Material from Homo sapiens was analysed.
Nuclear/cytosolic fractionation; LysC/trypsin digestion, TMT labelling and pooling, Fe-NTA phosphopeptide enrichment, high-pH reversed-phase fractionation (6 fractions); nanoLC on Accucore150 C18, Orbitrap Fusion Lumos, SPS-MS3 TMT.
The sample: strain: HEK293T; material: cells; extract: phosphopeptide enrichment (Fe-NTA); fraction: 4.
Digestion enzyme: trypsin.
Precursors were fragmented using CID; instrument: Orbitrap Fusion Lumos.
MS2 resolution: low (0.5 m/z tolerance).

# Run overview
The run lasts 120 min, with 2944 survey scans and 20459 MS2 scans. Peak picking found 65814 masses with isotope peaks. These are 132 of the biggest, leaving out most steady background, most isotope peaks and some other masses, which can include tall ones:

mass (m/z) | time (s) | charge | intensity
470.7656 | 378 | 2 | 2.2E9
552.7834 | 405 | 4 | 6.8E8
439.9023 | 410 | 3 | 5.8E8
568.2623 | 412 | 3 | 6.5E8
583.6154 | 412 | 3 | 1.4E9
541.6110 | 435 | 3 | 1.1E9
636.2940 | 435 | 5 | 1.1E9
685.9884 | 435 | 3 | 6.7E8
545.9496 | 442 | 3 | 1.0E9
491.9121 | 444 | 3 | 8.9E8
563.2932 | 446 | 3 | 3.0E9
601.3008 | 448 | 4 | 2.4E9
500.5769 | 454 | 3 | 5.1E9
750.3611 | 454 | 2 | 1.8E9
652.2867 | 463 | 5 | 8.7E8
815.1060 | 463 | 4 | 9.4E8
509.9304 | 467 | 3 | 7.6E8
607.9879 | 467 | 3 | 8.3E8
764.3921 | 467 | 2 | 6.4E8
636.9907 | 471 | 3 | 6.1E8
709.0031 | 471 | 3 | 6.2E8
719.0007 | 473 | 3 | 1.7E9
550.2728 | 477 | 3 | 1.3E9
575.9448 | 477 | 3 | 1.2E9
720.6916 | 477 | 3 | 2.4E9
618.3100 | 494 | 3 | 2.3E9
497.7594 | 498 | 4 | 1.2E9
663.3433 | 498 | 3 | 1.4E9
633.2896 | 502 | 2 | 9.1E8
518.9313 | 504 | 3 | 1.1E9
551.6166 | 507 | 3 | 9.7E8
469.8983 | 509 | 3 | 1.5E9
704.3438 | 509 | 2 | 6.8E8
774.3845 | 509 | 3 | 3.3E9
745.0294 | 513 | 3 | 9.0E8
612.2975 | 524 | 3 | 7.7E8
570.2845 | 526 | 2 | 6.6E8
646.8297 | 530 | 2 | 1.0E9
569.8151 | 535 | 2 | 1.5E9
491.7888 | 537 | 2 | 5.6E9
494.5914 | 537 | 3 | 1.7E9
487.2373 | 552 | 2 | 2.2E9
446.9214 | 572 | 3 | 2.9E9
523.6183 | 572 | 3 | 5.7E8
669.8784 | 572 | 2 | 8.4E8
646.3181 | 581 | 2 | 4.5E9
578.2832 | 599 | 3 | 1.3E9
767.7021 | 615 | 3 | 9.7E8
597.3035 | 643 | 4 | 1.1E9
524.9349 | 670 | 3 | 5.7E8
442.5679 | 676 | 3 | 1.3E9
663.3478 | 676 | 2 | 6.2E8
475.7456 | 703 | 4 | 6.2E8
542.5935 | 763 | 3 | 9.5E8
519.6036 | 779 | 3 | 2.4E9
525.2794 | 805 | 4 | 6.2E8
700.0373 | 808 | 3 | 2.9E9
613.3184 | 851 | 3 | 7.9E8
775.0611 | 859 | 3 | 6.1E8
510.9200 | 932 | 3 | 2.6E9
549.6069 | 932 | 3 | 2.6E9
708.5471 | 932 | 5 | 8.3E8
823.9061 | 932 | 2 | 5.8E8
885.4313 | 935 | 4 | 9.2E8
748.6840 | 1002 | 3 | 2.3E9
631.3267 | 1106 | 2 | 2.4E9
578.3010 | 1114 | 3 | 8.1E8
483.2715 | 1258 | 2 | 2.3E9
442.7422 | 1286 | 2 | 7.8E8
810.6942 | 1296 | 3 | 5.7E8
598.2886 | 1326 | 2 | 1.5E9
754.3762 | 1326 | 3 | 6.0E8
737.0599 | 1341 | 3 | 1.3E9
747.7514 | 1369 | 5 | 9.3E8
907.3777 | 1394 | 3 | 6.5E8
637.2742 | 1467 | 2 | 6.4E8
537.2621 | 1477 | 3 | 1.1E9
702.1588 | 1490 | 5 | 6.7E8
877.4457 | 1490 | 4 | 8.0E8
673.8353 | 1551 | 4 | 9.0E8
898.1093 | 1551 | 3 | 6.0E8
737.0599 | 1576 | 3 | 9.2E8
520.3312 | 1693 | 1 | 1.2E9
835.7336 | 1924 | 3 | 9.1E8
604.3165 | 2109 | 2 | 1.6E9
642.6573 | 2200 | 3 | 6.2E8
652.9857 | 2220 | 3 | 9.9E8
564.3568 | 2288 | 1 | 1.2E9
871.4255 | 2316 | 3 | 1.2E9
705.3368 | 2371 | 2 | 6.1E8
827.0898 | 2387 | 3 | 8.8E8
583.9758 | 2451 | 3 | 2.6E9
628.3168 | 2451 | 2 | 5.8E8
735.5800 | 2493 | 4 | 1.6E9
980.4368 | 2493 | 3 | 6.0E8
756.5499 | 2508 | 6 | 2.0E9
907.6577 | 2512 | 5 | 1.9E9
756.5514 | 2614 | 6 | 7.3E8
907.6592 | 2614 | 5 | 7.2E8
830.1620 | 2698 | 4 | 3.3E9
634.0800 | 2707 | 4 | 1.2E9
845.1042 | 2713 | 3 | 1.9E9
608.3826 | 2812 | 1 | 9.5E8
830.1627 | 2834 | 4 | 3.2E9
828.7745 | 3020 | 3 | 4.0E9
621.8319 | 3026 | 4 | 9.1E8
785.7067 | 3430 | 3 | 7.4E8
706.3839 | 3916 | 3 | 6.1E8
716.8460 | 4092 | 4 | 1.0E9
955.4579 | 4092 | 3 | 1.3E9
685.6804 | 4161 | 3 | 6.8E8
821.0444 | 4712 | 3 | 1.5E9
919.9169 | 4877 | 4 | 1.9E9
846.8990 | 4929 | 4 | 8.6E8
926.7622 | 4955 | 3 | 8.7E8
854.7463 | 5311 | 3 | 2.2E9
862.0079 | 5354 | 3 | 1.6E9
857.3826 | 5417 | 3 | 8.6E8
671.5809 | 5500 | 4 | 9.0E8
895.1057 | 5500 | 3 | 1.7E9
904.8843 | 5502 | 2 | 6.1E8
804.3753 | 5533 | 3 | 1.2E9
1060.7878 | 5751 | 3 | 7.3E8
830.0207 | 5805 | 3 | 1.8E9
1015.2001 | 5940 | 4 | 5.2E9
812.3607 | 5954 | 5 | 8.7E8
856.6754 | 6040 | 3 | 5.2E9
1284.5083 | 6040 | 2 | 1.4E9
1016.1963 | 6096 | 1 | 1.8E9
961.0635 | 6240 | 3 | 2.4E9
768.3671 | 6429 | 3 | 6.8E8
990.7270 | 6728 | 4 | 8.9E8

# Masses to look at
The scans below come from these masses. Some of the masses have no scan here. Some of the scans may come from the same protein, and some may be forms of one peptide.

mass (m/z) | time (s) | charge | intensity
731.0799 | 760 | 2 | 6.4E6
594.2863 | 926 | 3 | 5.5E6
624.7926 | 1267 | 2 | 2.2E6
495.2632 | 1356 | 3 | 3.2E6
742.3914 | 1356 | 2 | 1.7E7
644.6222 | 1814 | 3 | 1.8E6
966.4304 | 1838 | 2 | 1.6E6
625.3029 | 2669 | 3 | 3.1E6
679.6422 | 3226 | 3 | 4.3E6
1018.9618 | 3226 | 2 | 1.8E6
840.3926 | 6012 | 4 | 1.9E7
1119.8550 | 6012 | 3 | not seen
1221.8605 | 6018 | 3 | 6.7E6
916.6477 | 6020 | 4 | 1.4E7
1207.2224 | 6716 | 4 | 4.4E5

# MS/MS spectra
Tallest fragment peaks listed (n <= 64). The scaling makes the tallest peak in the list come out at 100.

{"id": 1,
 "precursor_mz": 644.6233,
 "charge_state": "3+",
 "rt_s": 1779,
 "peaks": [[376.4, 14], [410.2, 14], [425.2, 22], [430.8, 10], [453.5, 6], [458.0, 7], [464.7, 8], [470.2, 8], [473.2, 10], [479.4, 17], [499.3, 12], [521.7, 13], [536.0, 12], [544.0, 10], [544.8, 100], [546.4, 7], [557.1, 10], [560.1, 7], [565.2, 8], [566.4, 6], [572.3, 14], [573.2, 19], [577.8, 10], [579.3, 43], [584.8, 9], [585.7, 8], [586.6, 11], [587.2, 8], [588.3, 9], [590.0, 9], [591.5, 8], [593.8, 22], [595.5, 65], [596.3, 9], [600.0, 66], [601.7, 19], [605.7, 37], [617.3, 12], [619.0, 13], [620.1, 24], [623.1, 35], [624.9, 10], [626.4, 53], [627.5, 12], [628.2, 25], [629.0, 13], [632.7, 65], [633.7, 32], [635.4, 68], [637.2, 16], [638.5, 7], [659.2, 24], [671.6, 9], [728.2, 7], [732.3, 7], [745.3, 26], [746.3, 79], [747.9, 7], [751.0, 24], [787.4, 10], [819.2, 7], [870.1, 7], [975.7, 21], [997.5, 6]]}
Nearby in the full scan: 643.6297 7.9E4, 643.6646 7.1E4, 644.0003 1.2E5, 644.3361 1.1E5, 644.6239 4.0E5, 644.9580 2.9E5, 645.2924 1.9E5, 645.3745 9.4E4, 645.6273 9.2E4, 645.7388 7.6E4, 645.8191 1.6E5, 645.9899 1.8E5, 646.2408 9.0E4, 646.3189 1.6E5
Candidate: (tmt)-TQTGDSSS(ph)ISSFSYR
Match confidence: 0.75
Other candidates: (tmt)-TQTGDSS(ph)SISSFSYR (0.20)
The fragments leave the site open.
Source protein: GRIP1-associated protein 1 (GRIPAP1, Q4V328)
Peak annotations (top candidate): 425.2 -> y3; 464.7 -> y8-H3PO4++; 544.8 -> b9-H3PO4++; 557.1 -> y9++; 572.3 -> y4; 588.3 -> b10-H3PO4++; 593.8 -> b9++; 617.3 -> b4; 637.2 -> b10++; 659.2 -> y5; 732.3 -> b5; 746.3 -> y6; 819.2 -> b6

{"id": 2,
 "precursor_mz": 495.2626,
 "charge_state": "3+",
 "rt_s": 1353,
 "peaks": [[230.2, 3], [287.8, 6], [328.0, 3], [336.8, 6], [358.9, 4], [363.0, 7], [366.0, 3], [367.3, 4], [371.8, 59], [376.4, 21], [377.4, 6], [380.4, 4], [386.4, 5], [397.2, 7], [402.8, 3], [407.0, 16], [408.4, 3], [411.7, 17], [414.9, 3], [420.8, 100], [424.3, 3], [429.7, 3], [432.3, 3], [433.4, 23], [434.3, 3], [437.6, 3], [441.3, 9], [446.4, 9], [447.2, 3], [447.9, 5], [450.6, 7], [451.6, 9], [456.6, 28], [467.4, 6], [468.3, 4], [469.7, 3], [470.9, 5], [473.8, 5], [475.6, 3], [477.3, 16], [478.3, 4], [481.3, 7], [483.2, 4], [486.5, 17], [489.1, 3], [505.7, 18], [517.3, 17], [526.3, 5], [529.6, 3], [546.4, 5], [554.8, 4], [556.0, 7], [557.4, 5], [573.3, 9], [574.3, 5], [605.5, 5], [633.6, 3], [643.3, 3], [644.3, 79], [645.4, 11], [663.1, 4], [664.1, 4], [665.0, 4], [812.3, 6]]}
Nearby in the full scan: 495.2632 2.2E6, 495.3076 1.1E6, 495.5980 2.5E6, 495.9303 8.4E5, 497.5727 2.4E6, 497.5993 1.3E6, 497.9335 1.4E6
Candidate: (tmt)-ITEAPAS(ph)EK(tmt)
Match confidence: 0.98
Source protein: High mobility group nucleosome-binding domain-containing protein 5 (HMGN5, P82970)
Peak annotations: 376.4 -> y1; 377.4 -> y1 M+1; 407.0 -> b6++; 411.7 -> y5-H2O++; 420.8 -> y5++; 441.3 -> b7-H3PO4++; 456.6 -> y6++; 505.7 -> b8-H3PO4++; 573.3 -> b3; 644.3 -> b4; 645.4 -> b4 M+1

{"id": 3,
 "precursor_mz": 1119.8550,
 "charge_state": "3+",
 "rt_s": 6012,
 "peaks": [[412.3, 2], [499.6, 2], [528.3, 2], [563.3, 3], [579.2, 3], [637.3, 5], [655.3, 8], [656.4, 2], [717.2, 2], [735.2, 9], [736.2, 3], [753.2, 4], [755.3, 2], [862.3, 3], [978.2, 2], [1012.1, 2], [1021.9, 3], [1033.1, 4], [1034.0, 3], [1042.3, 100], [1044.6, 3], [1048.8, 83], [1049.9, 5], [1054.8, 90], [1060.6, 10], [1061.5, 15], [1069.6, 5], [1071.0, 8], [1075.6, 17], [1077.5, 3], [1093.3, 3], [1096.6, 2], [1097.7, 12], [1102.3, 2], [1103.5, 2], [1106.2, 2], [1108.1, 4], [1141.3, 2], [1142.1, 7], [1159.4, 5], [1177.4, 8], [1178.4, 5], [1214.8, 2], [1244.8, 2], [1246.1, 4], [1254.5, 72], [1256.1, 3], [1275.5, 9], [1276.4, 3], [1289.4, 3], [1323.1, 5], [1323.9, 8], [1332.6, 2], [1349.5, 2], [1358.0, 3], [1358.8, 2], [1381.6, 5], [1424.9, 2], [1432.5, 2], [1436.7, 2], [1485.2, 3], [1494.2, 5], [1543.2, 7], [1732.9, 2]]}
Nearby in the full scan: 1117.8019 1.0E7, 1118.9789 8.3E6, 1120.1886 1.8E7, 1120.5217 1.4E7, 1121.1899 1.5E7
Candidate: (tmt)-S(ph)LSSS(ph)PQAQPPRPAELSDEEVAELFQR
Match confidence: 0.45
Other candidates: (tmt)-SLS(ph)SS(ph)PQAQPPRPAELSDEEVAELFQR (0.25); (tmt)-S(ph)LSS(ph)SPQAQPPRPAELSDEEVAELFQR (0.10); (tmt)-S(ph)LS(ph)SSPQAQPPRPAELSDEEVAELFQR (0.10); another sequence or form (0.10)
The fragments leave the site open.
Source protein: GRIP1-associated protein 1 (GRIPAP1, Q4V328)
Peak annotations (top candidate): 412.3 -> b2-H3PO4; 563.3 -> y4; 579.2 -> b3-H2O; 735.2 -> b11++; 1033.1 -> y18-H2O++; 1042.3 -> y18++; 1061.5 -> b17++; 1071.0 -> b18-H3PO4++; 1177.4 -> b9-H3PO4; 1178.4 -> b9-H3PO4 M+1; 1254.5 -> y22++; 1275.5 -> b9; 1276.4 -> b9 M+1; 1543.2 -> b26-H3PO4++; 1732.9 -> y15

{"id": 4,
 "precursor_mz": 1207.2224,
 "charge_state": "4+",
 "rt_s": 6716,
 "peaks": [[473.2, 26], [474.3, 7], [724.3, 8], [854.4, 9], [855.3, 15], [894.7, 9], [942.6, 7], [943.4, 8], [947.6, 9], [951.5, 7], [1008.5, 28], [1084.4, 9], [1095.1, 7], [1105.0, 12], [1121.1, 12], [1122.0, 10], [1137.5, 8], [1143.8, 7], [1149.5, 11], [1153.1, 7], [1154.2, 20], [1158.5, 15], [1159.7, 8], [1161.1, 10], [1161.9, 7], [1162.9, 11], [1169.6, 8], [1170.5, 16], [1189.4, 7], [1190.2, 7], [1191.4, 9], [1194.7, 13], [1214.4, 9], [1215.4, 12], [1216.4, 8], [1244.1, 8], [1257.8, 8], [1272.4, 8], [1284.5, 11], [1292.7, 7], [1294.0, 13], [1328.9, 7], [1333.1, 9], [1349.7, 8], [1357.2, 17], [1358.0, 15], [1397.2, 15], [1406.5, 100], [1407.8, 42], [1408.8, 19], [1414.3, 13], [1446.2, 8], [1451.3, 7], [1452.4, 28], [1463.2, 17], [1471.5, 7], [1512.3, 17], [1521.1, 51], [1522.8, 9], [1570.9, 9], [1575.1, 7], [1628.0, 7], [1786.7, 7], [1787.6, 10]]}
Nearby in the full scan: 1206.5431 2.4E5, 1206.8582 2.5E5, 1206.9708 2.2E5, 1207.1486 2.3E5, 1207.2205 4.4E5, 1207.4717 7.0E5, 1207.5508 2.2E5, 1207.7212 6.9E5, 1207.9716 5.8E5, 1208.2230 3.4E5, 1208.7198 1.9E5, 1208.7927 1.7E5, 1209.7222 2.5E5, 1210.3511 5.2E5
Candidate: no peptide assigned

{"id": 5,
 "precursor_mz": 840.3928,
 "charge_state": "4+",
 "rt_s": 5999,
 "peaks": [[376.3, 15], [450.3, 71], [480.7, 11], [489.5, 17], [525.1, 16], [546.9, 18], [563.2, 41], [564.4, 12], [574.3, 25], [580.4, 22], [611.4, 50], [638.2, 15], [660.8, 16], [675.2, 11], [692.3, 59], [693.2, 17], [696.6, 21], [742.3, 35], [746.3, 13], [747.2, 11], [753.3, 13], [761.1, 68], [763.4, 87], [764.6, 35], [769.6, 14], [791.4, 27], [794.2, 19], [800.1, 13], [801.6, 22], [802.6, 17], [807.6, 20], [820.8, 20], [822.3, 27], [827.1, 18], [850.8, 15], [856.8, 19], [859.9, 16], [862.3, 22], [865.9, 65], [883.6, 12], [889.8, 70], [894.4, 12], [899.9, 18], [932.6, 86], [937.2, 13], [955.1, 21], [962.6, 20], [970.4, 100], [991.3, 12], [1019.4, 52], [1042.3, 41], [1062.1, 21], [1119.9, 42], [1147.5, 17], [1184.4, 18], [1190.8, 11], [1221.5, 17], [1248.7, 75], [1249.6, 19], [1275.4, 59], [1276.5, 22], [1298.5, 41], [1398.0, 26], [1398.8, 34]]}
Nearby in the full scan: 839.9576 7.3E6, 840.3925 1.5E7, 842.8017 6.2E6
Candidate: (tmt)-SLS(ph)SS(ph)PQAQPPRPAELSDEEVAELFQR selected as M+1
Match confidence: 0.40
Other candidates: (tmt)-SLSS(ph)S(ph)PQAQPPRPAELSDEEVAELFQR selected as M+1 (0.35); (tmt)-S(ph)LSSS(ph)PQAQPPRPAELSDEEVAELFQR selected as M+1 (0.15)
The fragments leave the site open.
Source protein: GRIP1-associated protein 1 (GRIPAP1, Q4V328)
Peak annotations (top candidate): 450.3 -> y3; 563.2 -> y4; 564.4 -> y4 M+1; 692.3 -> y5; 693.2 -> y5 M+1; 746.3 -> y6-NH3; 753.3 -> b5-H3PO4; 763.4 -> y6; 862.3 -> y7 or b13++; 991.3 -> y8; 1042.3 -> y18++; 1062.1 -> b17++; 1119.9 -> b18++; 1147.5 -> b8; 1248.7 -> b20++; 1275.4 -> b9; 1276.5 -> b9 M+1; 1298.5 -> b21++; 1398.0 -> b23++

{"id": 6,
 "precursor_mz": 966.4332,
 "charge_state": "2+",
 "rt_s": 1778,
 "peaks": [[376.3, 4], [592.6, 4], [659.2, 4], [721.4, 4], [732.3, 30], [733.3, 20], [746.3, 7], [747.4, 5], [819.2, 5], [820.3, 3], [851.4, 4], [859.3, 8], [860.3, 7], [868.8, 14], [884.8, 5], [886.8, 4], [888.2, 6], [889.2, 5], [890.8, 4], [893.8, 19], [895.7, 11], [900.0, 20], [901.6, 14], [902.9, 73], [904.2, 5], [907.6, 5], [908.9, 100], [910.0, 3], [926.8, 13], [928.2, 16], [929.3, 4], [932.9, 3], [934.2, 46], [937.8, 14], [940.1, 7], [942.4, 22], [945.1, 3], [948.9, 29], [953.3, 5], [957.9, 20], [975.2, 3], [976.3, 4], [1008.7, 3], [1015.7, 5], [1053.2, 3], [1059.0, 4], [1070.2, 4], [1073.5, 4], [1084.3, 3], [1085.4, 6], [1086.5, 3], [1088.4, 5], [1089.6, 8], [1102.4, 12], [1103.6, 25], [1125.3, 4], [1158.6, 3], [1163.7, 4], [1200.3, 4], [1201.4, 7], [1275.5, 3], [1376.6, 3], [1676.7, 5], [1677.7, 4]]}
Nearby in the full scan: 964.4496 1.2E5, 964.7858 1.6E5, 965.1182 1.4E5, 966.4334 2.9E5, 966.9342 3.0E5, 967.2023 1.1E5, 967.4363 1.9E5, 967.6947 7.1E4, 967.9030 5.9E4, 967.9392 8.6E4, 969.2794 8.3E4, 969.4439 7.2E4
Candidate: (tmt)-TQTGDSSS(ph)ISSFSYR
Match confidence: 0.40
Other candidates: (tmt)-TQTGDSS(ph)SISSFSYR (0.40); (tmt)-TQTGDS(ph)SSISSFSYR (0.10)
The fragments leave the site open.
Source protein: GRIP1-associated protein 1 (GRIPAP1, Q4V328)
Peak annotations (top candidate): 659.2 -> y5; 732.3 -> b5; 746.3 -> y6; 819.2 -> b6; 820.3 -> b6 M+1; 859.3 -> y7; 928.2 -> y8-H3PO4; 929.3 -> y8-H3PO4 M+1; 975.2 -> b8-H3PO4; 1073.5 -> b8; 1088.4 -> b9-H3PO4; 1102.4 -> y10-H3PO4; 1200.3 -> y10

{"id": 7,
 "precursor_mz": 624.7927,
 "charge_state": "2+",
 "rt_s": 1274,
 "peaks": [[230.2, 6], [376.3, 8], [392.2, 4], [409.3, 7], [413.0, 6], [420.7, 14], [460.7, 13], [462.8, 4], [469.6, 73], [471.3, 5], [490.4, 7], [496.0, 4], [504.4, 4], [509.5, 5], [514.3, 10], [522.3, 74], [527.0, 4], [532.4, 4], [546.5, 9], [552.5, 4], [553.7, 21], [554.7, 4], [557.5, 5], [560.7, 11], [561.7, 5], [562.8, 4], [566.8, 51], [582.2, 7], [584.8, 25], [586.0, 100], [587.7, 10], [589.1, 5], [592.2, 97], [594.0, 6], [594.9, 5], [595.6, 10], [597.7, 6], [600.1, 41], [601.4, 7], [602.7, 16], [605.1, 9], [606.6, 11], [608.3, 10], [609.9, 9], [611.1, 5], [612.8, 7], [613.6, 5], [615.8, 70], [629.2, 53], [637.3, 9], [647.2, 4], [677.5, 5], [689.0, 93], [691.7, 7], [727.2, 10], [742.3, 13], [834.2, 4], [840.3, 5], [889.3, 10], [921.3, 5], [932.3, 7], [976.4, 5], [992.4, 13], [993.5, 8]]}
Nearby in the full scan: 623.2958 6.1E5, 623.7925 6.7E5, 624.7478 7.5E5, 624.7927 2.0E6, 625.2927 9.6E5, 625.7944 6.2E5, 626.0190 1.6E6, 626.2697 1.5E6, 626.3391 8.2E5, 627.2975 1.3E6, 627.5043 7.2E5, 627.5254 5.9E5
Candidate: (tmt)-SQS(ph)DIFSR
Match confidence: 0.75
Other candidates: (tmt)-S(ph)QSDIFSR (0.20)
The fragments leave the site open.
Source protein: Dual specificity testis-specific protein kinase 2 (TESK2, Q96S53)
Peak annotations (top candidate): 392.2 -> y3-NH3; 409.3 -> y3; 504.4 -> y4-H2O; 514.3 -> b3-H3PO4; 522.3 -> y4; 615.8 -> parent-H2O++; 629.2 -> b4-H3PO4; 637.3 -> y5; 727.2 -> b4; 742.3 -> b5-H3PO4; 840.3 -> b5; 889.3 -> b6-H3PO4; 932.3 -> y7; 976.4 -> b7-H3PO4

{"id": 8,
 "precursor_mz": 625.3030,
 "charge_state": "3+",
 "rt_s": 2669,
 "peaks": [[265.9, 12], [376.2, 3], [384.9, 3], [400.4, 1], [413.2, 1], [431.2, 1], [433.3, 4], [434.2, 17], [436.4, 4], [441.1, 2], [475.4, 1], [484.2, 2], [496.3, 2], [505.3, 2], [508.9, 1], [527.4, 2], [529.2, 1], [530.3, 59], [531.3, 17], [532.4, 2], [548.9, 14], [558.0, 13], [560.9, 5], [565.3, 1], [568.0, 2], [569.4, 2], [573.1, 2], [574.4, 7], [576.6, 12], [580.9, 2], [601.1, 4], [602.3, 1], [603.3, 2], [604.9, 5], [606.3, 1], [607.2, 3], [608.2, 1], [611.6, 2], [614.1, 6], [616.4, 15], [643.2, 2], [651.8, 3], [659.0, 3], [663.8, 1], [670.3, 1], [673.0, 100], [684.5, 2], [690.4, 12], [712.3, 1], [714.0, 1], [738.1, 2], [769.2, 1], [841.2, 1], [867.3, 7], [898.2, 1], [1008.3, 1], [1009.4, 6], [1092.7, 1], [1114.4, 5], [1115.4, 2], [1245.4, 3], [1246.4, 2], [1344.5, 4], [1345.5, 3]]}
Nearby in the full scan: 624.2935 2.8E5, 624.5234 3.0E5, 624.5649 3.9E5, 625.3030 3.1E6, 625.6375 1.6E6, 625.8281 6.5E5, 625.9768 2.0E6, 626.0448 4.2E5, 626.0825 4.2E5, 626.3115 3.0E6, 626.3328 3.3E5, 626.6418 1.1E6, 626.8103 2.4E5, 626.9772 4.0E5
Candidate: (tmt)-DTS(ph)VEGSEMVPGK(tmt)
Match confidence: 0.60
Other candidates: (tmt)-DT(ph)SVEGSEMVPGK(tmt) (0.35)
The fragments leave the site open.
Source protein: Regulator of chromosome condensation (RCC1, P18754)
Peak annotations (top candidate): 265.9 -> y3++; 376.2 -> y1; 433.3 -> y2; 436.4 -> y6-H2O++; 484.2 -> b7-H2O++; 530.3 -> y3; 531.3 -> y3 M+1; 548.9 -> b8-H2O++; 558.0 -> b8++; 574.4 -> b9-H3PO4++; 673.0 -> b10++; 1114.4 -> b8; 1115.4 -> b8 M+1; 1245.4 -> b9; 1246.4 -> b9 M+1; 1344.5 -> b10; 1345.5 -> b10 M+1

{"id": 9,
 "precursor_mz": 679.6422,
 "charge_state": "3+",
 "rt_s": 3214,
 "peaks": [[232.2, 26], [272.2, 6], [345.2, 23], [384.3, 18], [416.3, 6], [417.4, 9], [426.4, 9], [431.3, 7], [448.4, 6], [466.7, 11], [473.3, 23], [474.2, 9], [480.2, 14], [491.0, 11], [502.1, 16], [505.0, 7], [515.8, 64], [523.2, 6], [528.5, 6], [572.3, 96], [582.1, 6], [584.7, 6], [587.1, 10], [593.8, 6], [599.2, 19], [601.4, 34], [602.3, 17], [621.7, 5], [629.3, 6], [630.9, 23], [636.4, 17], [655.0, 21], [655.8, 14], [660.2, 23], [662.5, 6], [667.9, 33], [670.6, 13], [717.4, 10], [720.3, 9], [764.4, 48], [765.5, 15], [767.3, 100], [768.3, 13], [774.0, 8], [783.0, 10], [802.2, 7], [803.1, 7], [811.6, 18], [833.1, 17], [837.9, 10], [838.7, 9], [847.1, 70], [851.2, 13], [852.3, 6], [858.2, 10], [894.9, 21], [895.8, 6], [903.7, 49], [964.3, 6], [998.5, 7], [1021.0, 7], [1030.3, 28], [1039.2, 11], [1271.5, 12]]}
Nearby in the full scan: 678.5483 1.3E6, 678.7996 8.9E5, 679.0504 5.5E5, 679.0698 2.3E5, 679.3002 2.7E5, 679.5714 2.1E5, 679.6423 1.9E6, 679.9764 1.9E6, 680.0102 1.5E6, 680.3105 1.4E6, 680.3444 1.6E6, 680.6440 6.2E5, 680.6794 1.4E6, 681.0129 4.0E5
Candidate: (tmt)-SGQVYSFGC(triox)NDEGALGR
Match confidence: 0.85
Other candidates: another sequence or form (0.15)
Source protein: Regulator of chromosome condensation (RCC1, P18754)
Peak annotations: 232.2 -> y2; 345.2 -> y3; 426.4 -> b6++; 473.3 -> y5; 502.1 -> b3; 528.5 -> b8++; 584.7 -> y11-H2O++; 593.8 -> y11++; 601.4 -> b4; 602.3 -> y6; 717.4 -> y7; 764.4 -> b5; 765.5 -> b5 M+1; 774.0 -> b12-H2O++; 783.0 -> b12++; 811.6 -> b13++; 837.9 -> b14-H2O++; 847.1 -> b14++; 903.7 -> b15++; 964.3 -> y9-H2O; 998.5 -> b7; 1039.2 -> y10

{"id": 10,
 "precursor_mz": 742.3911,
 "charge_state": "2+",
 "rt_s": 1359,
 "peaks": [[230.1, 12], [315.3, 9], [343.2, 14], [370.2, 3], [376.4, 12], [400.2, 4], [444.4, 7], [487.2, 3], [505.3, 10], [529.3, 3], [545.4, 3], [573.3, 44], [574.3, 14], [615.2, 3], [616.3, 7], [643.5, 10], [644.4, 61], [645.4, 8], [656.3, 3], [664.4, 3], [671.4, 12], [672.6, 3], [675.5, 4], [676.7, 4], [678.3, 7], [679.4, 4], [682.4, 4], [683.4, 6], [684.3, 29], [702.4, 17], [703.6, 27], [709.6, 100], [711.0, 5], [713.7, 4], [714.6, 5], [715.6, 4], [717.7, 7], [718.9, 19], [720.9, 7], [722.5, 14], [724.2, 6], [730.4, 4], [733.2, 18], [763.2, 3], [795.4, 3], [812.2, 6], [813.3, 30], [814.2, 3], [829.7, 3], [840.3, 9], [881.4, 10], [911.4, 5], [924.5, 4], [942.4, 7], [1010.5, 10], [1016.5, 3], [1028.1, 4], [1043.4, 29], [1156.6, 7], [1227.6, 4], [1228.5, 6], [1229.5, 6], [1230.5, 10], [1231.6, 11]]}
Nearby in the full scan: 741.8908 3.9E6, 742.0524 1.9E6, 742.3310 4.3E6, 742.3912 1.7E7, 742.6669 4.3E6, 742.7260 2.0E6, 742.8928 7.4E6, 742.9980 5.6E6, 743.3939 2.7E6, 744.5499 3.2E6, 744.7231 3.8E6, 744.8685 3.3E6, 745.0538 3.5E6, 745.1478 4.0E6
Same neutral mass as scan 2, at another charge and at about the same time. Shared peaks include scan 2's b3, b4 and y1.
Candidate: (tmt)-ITEAPAS(ph)EK(tmt)
Match confidence: 0.99
Source protein: High mobility group nucleosome-binding domain-containing protein 5 (HMGN5, P82970)
Peak annotations: 315.3 -> a1; 343.2 -> b1; 376.4 -> y1; 444.4 -> b2; 505.3 -> y2; 545.4 -> a3; 573.3 -> b3; 616.3 -> a4; 644.4 -> b4; 733.2 -> parent-H2O++; 813.3 -> y6-H3PO4; 814.2 -> y6-H3PO4 M+1; 840.3 -> y5; 881.4 -> b7-H3PO4; 911.4 -> y6; 942.4 -> y7-H3PO4; 1010.5 -> b8-H3PO4; 1043.4 -> y8-H3PO4

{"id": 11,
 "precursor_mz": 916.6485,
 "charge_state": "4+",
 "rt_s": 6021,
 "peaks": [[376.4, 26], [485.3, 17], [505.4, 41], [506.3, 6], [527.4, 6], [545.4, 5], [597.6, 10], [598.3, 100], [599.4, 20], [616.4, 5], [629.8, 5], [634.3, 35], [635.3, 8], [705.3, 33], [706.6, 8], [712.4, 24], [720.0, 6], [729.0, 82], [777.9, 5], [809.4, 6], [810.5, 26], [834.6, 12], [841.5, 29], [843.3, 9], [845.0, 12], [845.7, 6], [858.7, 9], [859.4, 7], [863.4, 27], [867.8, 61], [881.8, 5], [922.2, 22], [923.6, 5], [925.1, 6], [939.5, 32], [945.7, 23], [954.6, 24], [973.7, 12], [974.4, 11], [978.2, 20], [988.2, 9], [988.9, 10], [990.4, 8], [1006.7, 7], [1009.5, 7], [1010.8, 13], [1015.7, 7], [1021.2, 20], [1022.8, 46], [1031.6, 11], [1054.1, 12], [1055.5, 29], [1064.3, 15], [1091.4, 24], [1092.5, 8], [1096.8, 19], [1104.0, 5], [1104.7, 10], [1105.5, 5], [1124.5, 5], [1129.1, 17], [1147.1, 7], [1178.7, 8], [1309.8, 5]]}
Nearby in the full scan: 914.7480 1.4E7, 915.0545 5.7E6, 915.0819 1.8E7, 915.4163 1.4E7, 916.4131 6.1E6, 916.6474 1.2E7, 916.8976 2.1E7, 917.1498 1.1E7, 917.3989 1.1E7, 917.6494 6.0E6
Candidate: (tmt)-AALIPGGLSDGQFYS(ph)PPES(ph)EAGS(ph)EEAEEK(tmt)
Match confidence: 0.90
Source protein: STARD3 N-terminal-like protein (STARD3NL, O95772)
Peak annotations: 376.4 -> y1; 485.3 -> b3; 505.4 -> y2; 506.3 -> y2 M+1; 545.4 -> y8-H3PO4++; 598.3 -> b4; 599.4 -> b4 M+1; 616.4 -> y3-H2O; 629.8 -> y9++; 634.3 -> y3; 635.3 -> y3 M+1; 705.3 -> y4; 729.0 -> y11-H3PO4++ or b13++; 777.9 -> y11++; 809.4 -> b7; 810.5 -> b14++; 834.6 -> y5; 845.0 -> b15-H3PO4++; 939.5 -> y14++; 1006.7 -> b18-H3PO4++; 1009.5 -> b9; 1022.8 -> y15++; 1055.5 -> b18++ or y16-H3PO4++; 1104.7 -> y16++; 1124.5 -> b10; 1129.1 -> y17-H3PO4++; 1309.8 -> b12

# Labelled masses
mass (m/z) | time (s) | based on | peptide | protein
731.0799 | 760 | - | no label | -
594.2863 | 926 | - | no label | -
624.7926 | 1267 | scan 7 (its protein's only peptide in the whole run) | (tmt)-SQS(ph)DIFSR (site uncertain) | TESK2 (rests on one peptide)
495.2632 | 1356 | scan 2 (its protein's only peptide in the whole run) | (tmt)-ITEAPAS(ph)EK(tmt) | HMGN5 (rests on one peptide)
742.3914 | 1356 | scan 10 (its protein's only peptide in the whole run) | (tmt)-ITEAPAS(ph)EK(tmt) | HMGN5 (rests on one peptide)
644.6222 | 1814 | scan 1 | (tmt)-TQTGDSSS(ph)ISSFSYR (site uncertain) | GRIPAP1
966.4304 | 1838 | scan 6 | (tmt)-TQTGDSSS(ph)ISSFSYR (site uncertain) | GRIPAP1
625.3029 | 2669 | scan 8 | (tmt)-DTS(ph)VEGSEMVPGK(tmt) (site uncertain) | RCC1
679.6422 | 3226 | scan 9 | (tmt)-SGQVYSFGC(triox)NDEGALGR | RCC1
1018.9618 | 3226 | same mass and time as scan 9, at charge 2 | (tmt)-SGQVYSFGC(triox)NDEGALGR | RCC1
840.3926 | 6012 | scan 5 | (tmt)-SLS(ph)SS(ph)PQAQPPRPAELSDEEVAELFQR selected as M+1 (site uncertain) | GRIPAP1
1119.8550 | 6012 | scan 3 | (tmt)-S(ph)LSSS(ph)PQAQPPRPAELSDEEVAELFQR (site uncertain) | GRIPAP1
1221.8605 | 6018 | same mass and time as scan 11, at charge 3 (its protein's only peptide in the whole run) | (tmt)-AALIPGGLSDGQFYS(ph)PPES(ph)EAGS(ph)EEAEEK(tmt) | STARD3NL (rests on one peptide)
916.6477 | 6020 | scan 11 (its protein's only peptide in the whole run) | (tmt)-AALIPGGLSDGQFYS(ph)PPES(ph)EAGS(ph)EEAEEK(tmt) | STARD3NL (rests on one peptide)
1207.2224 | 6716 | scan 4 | no label | -

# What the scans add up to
- Scans 1, 3, 5 and 6: 2 peptides of GRIP1-associated protein 1 (GRIPAP1, Q4V328). These scans cover residues 659-673 and 688-714 of its 841 residues.
- Scans 8 and 9: 2 peptides of Regulator of chromosome condensation (RCC1, P18754). These scans cover residues 85-114 of its 421 residues.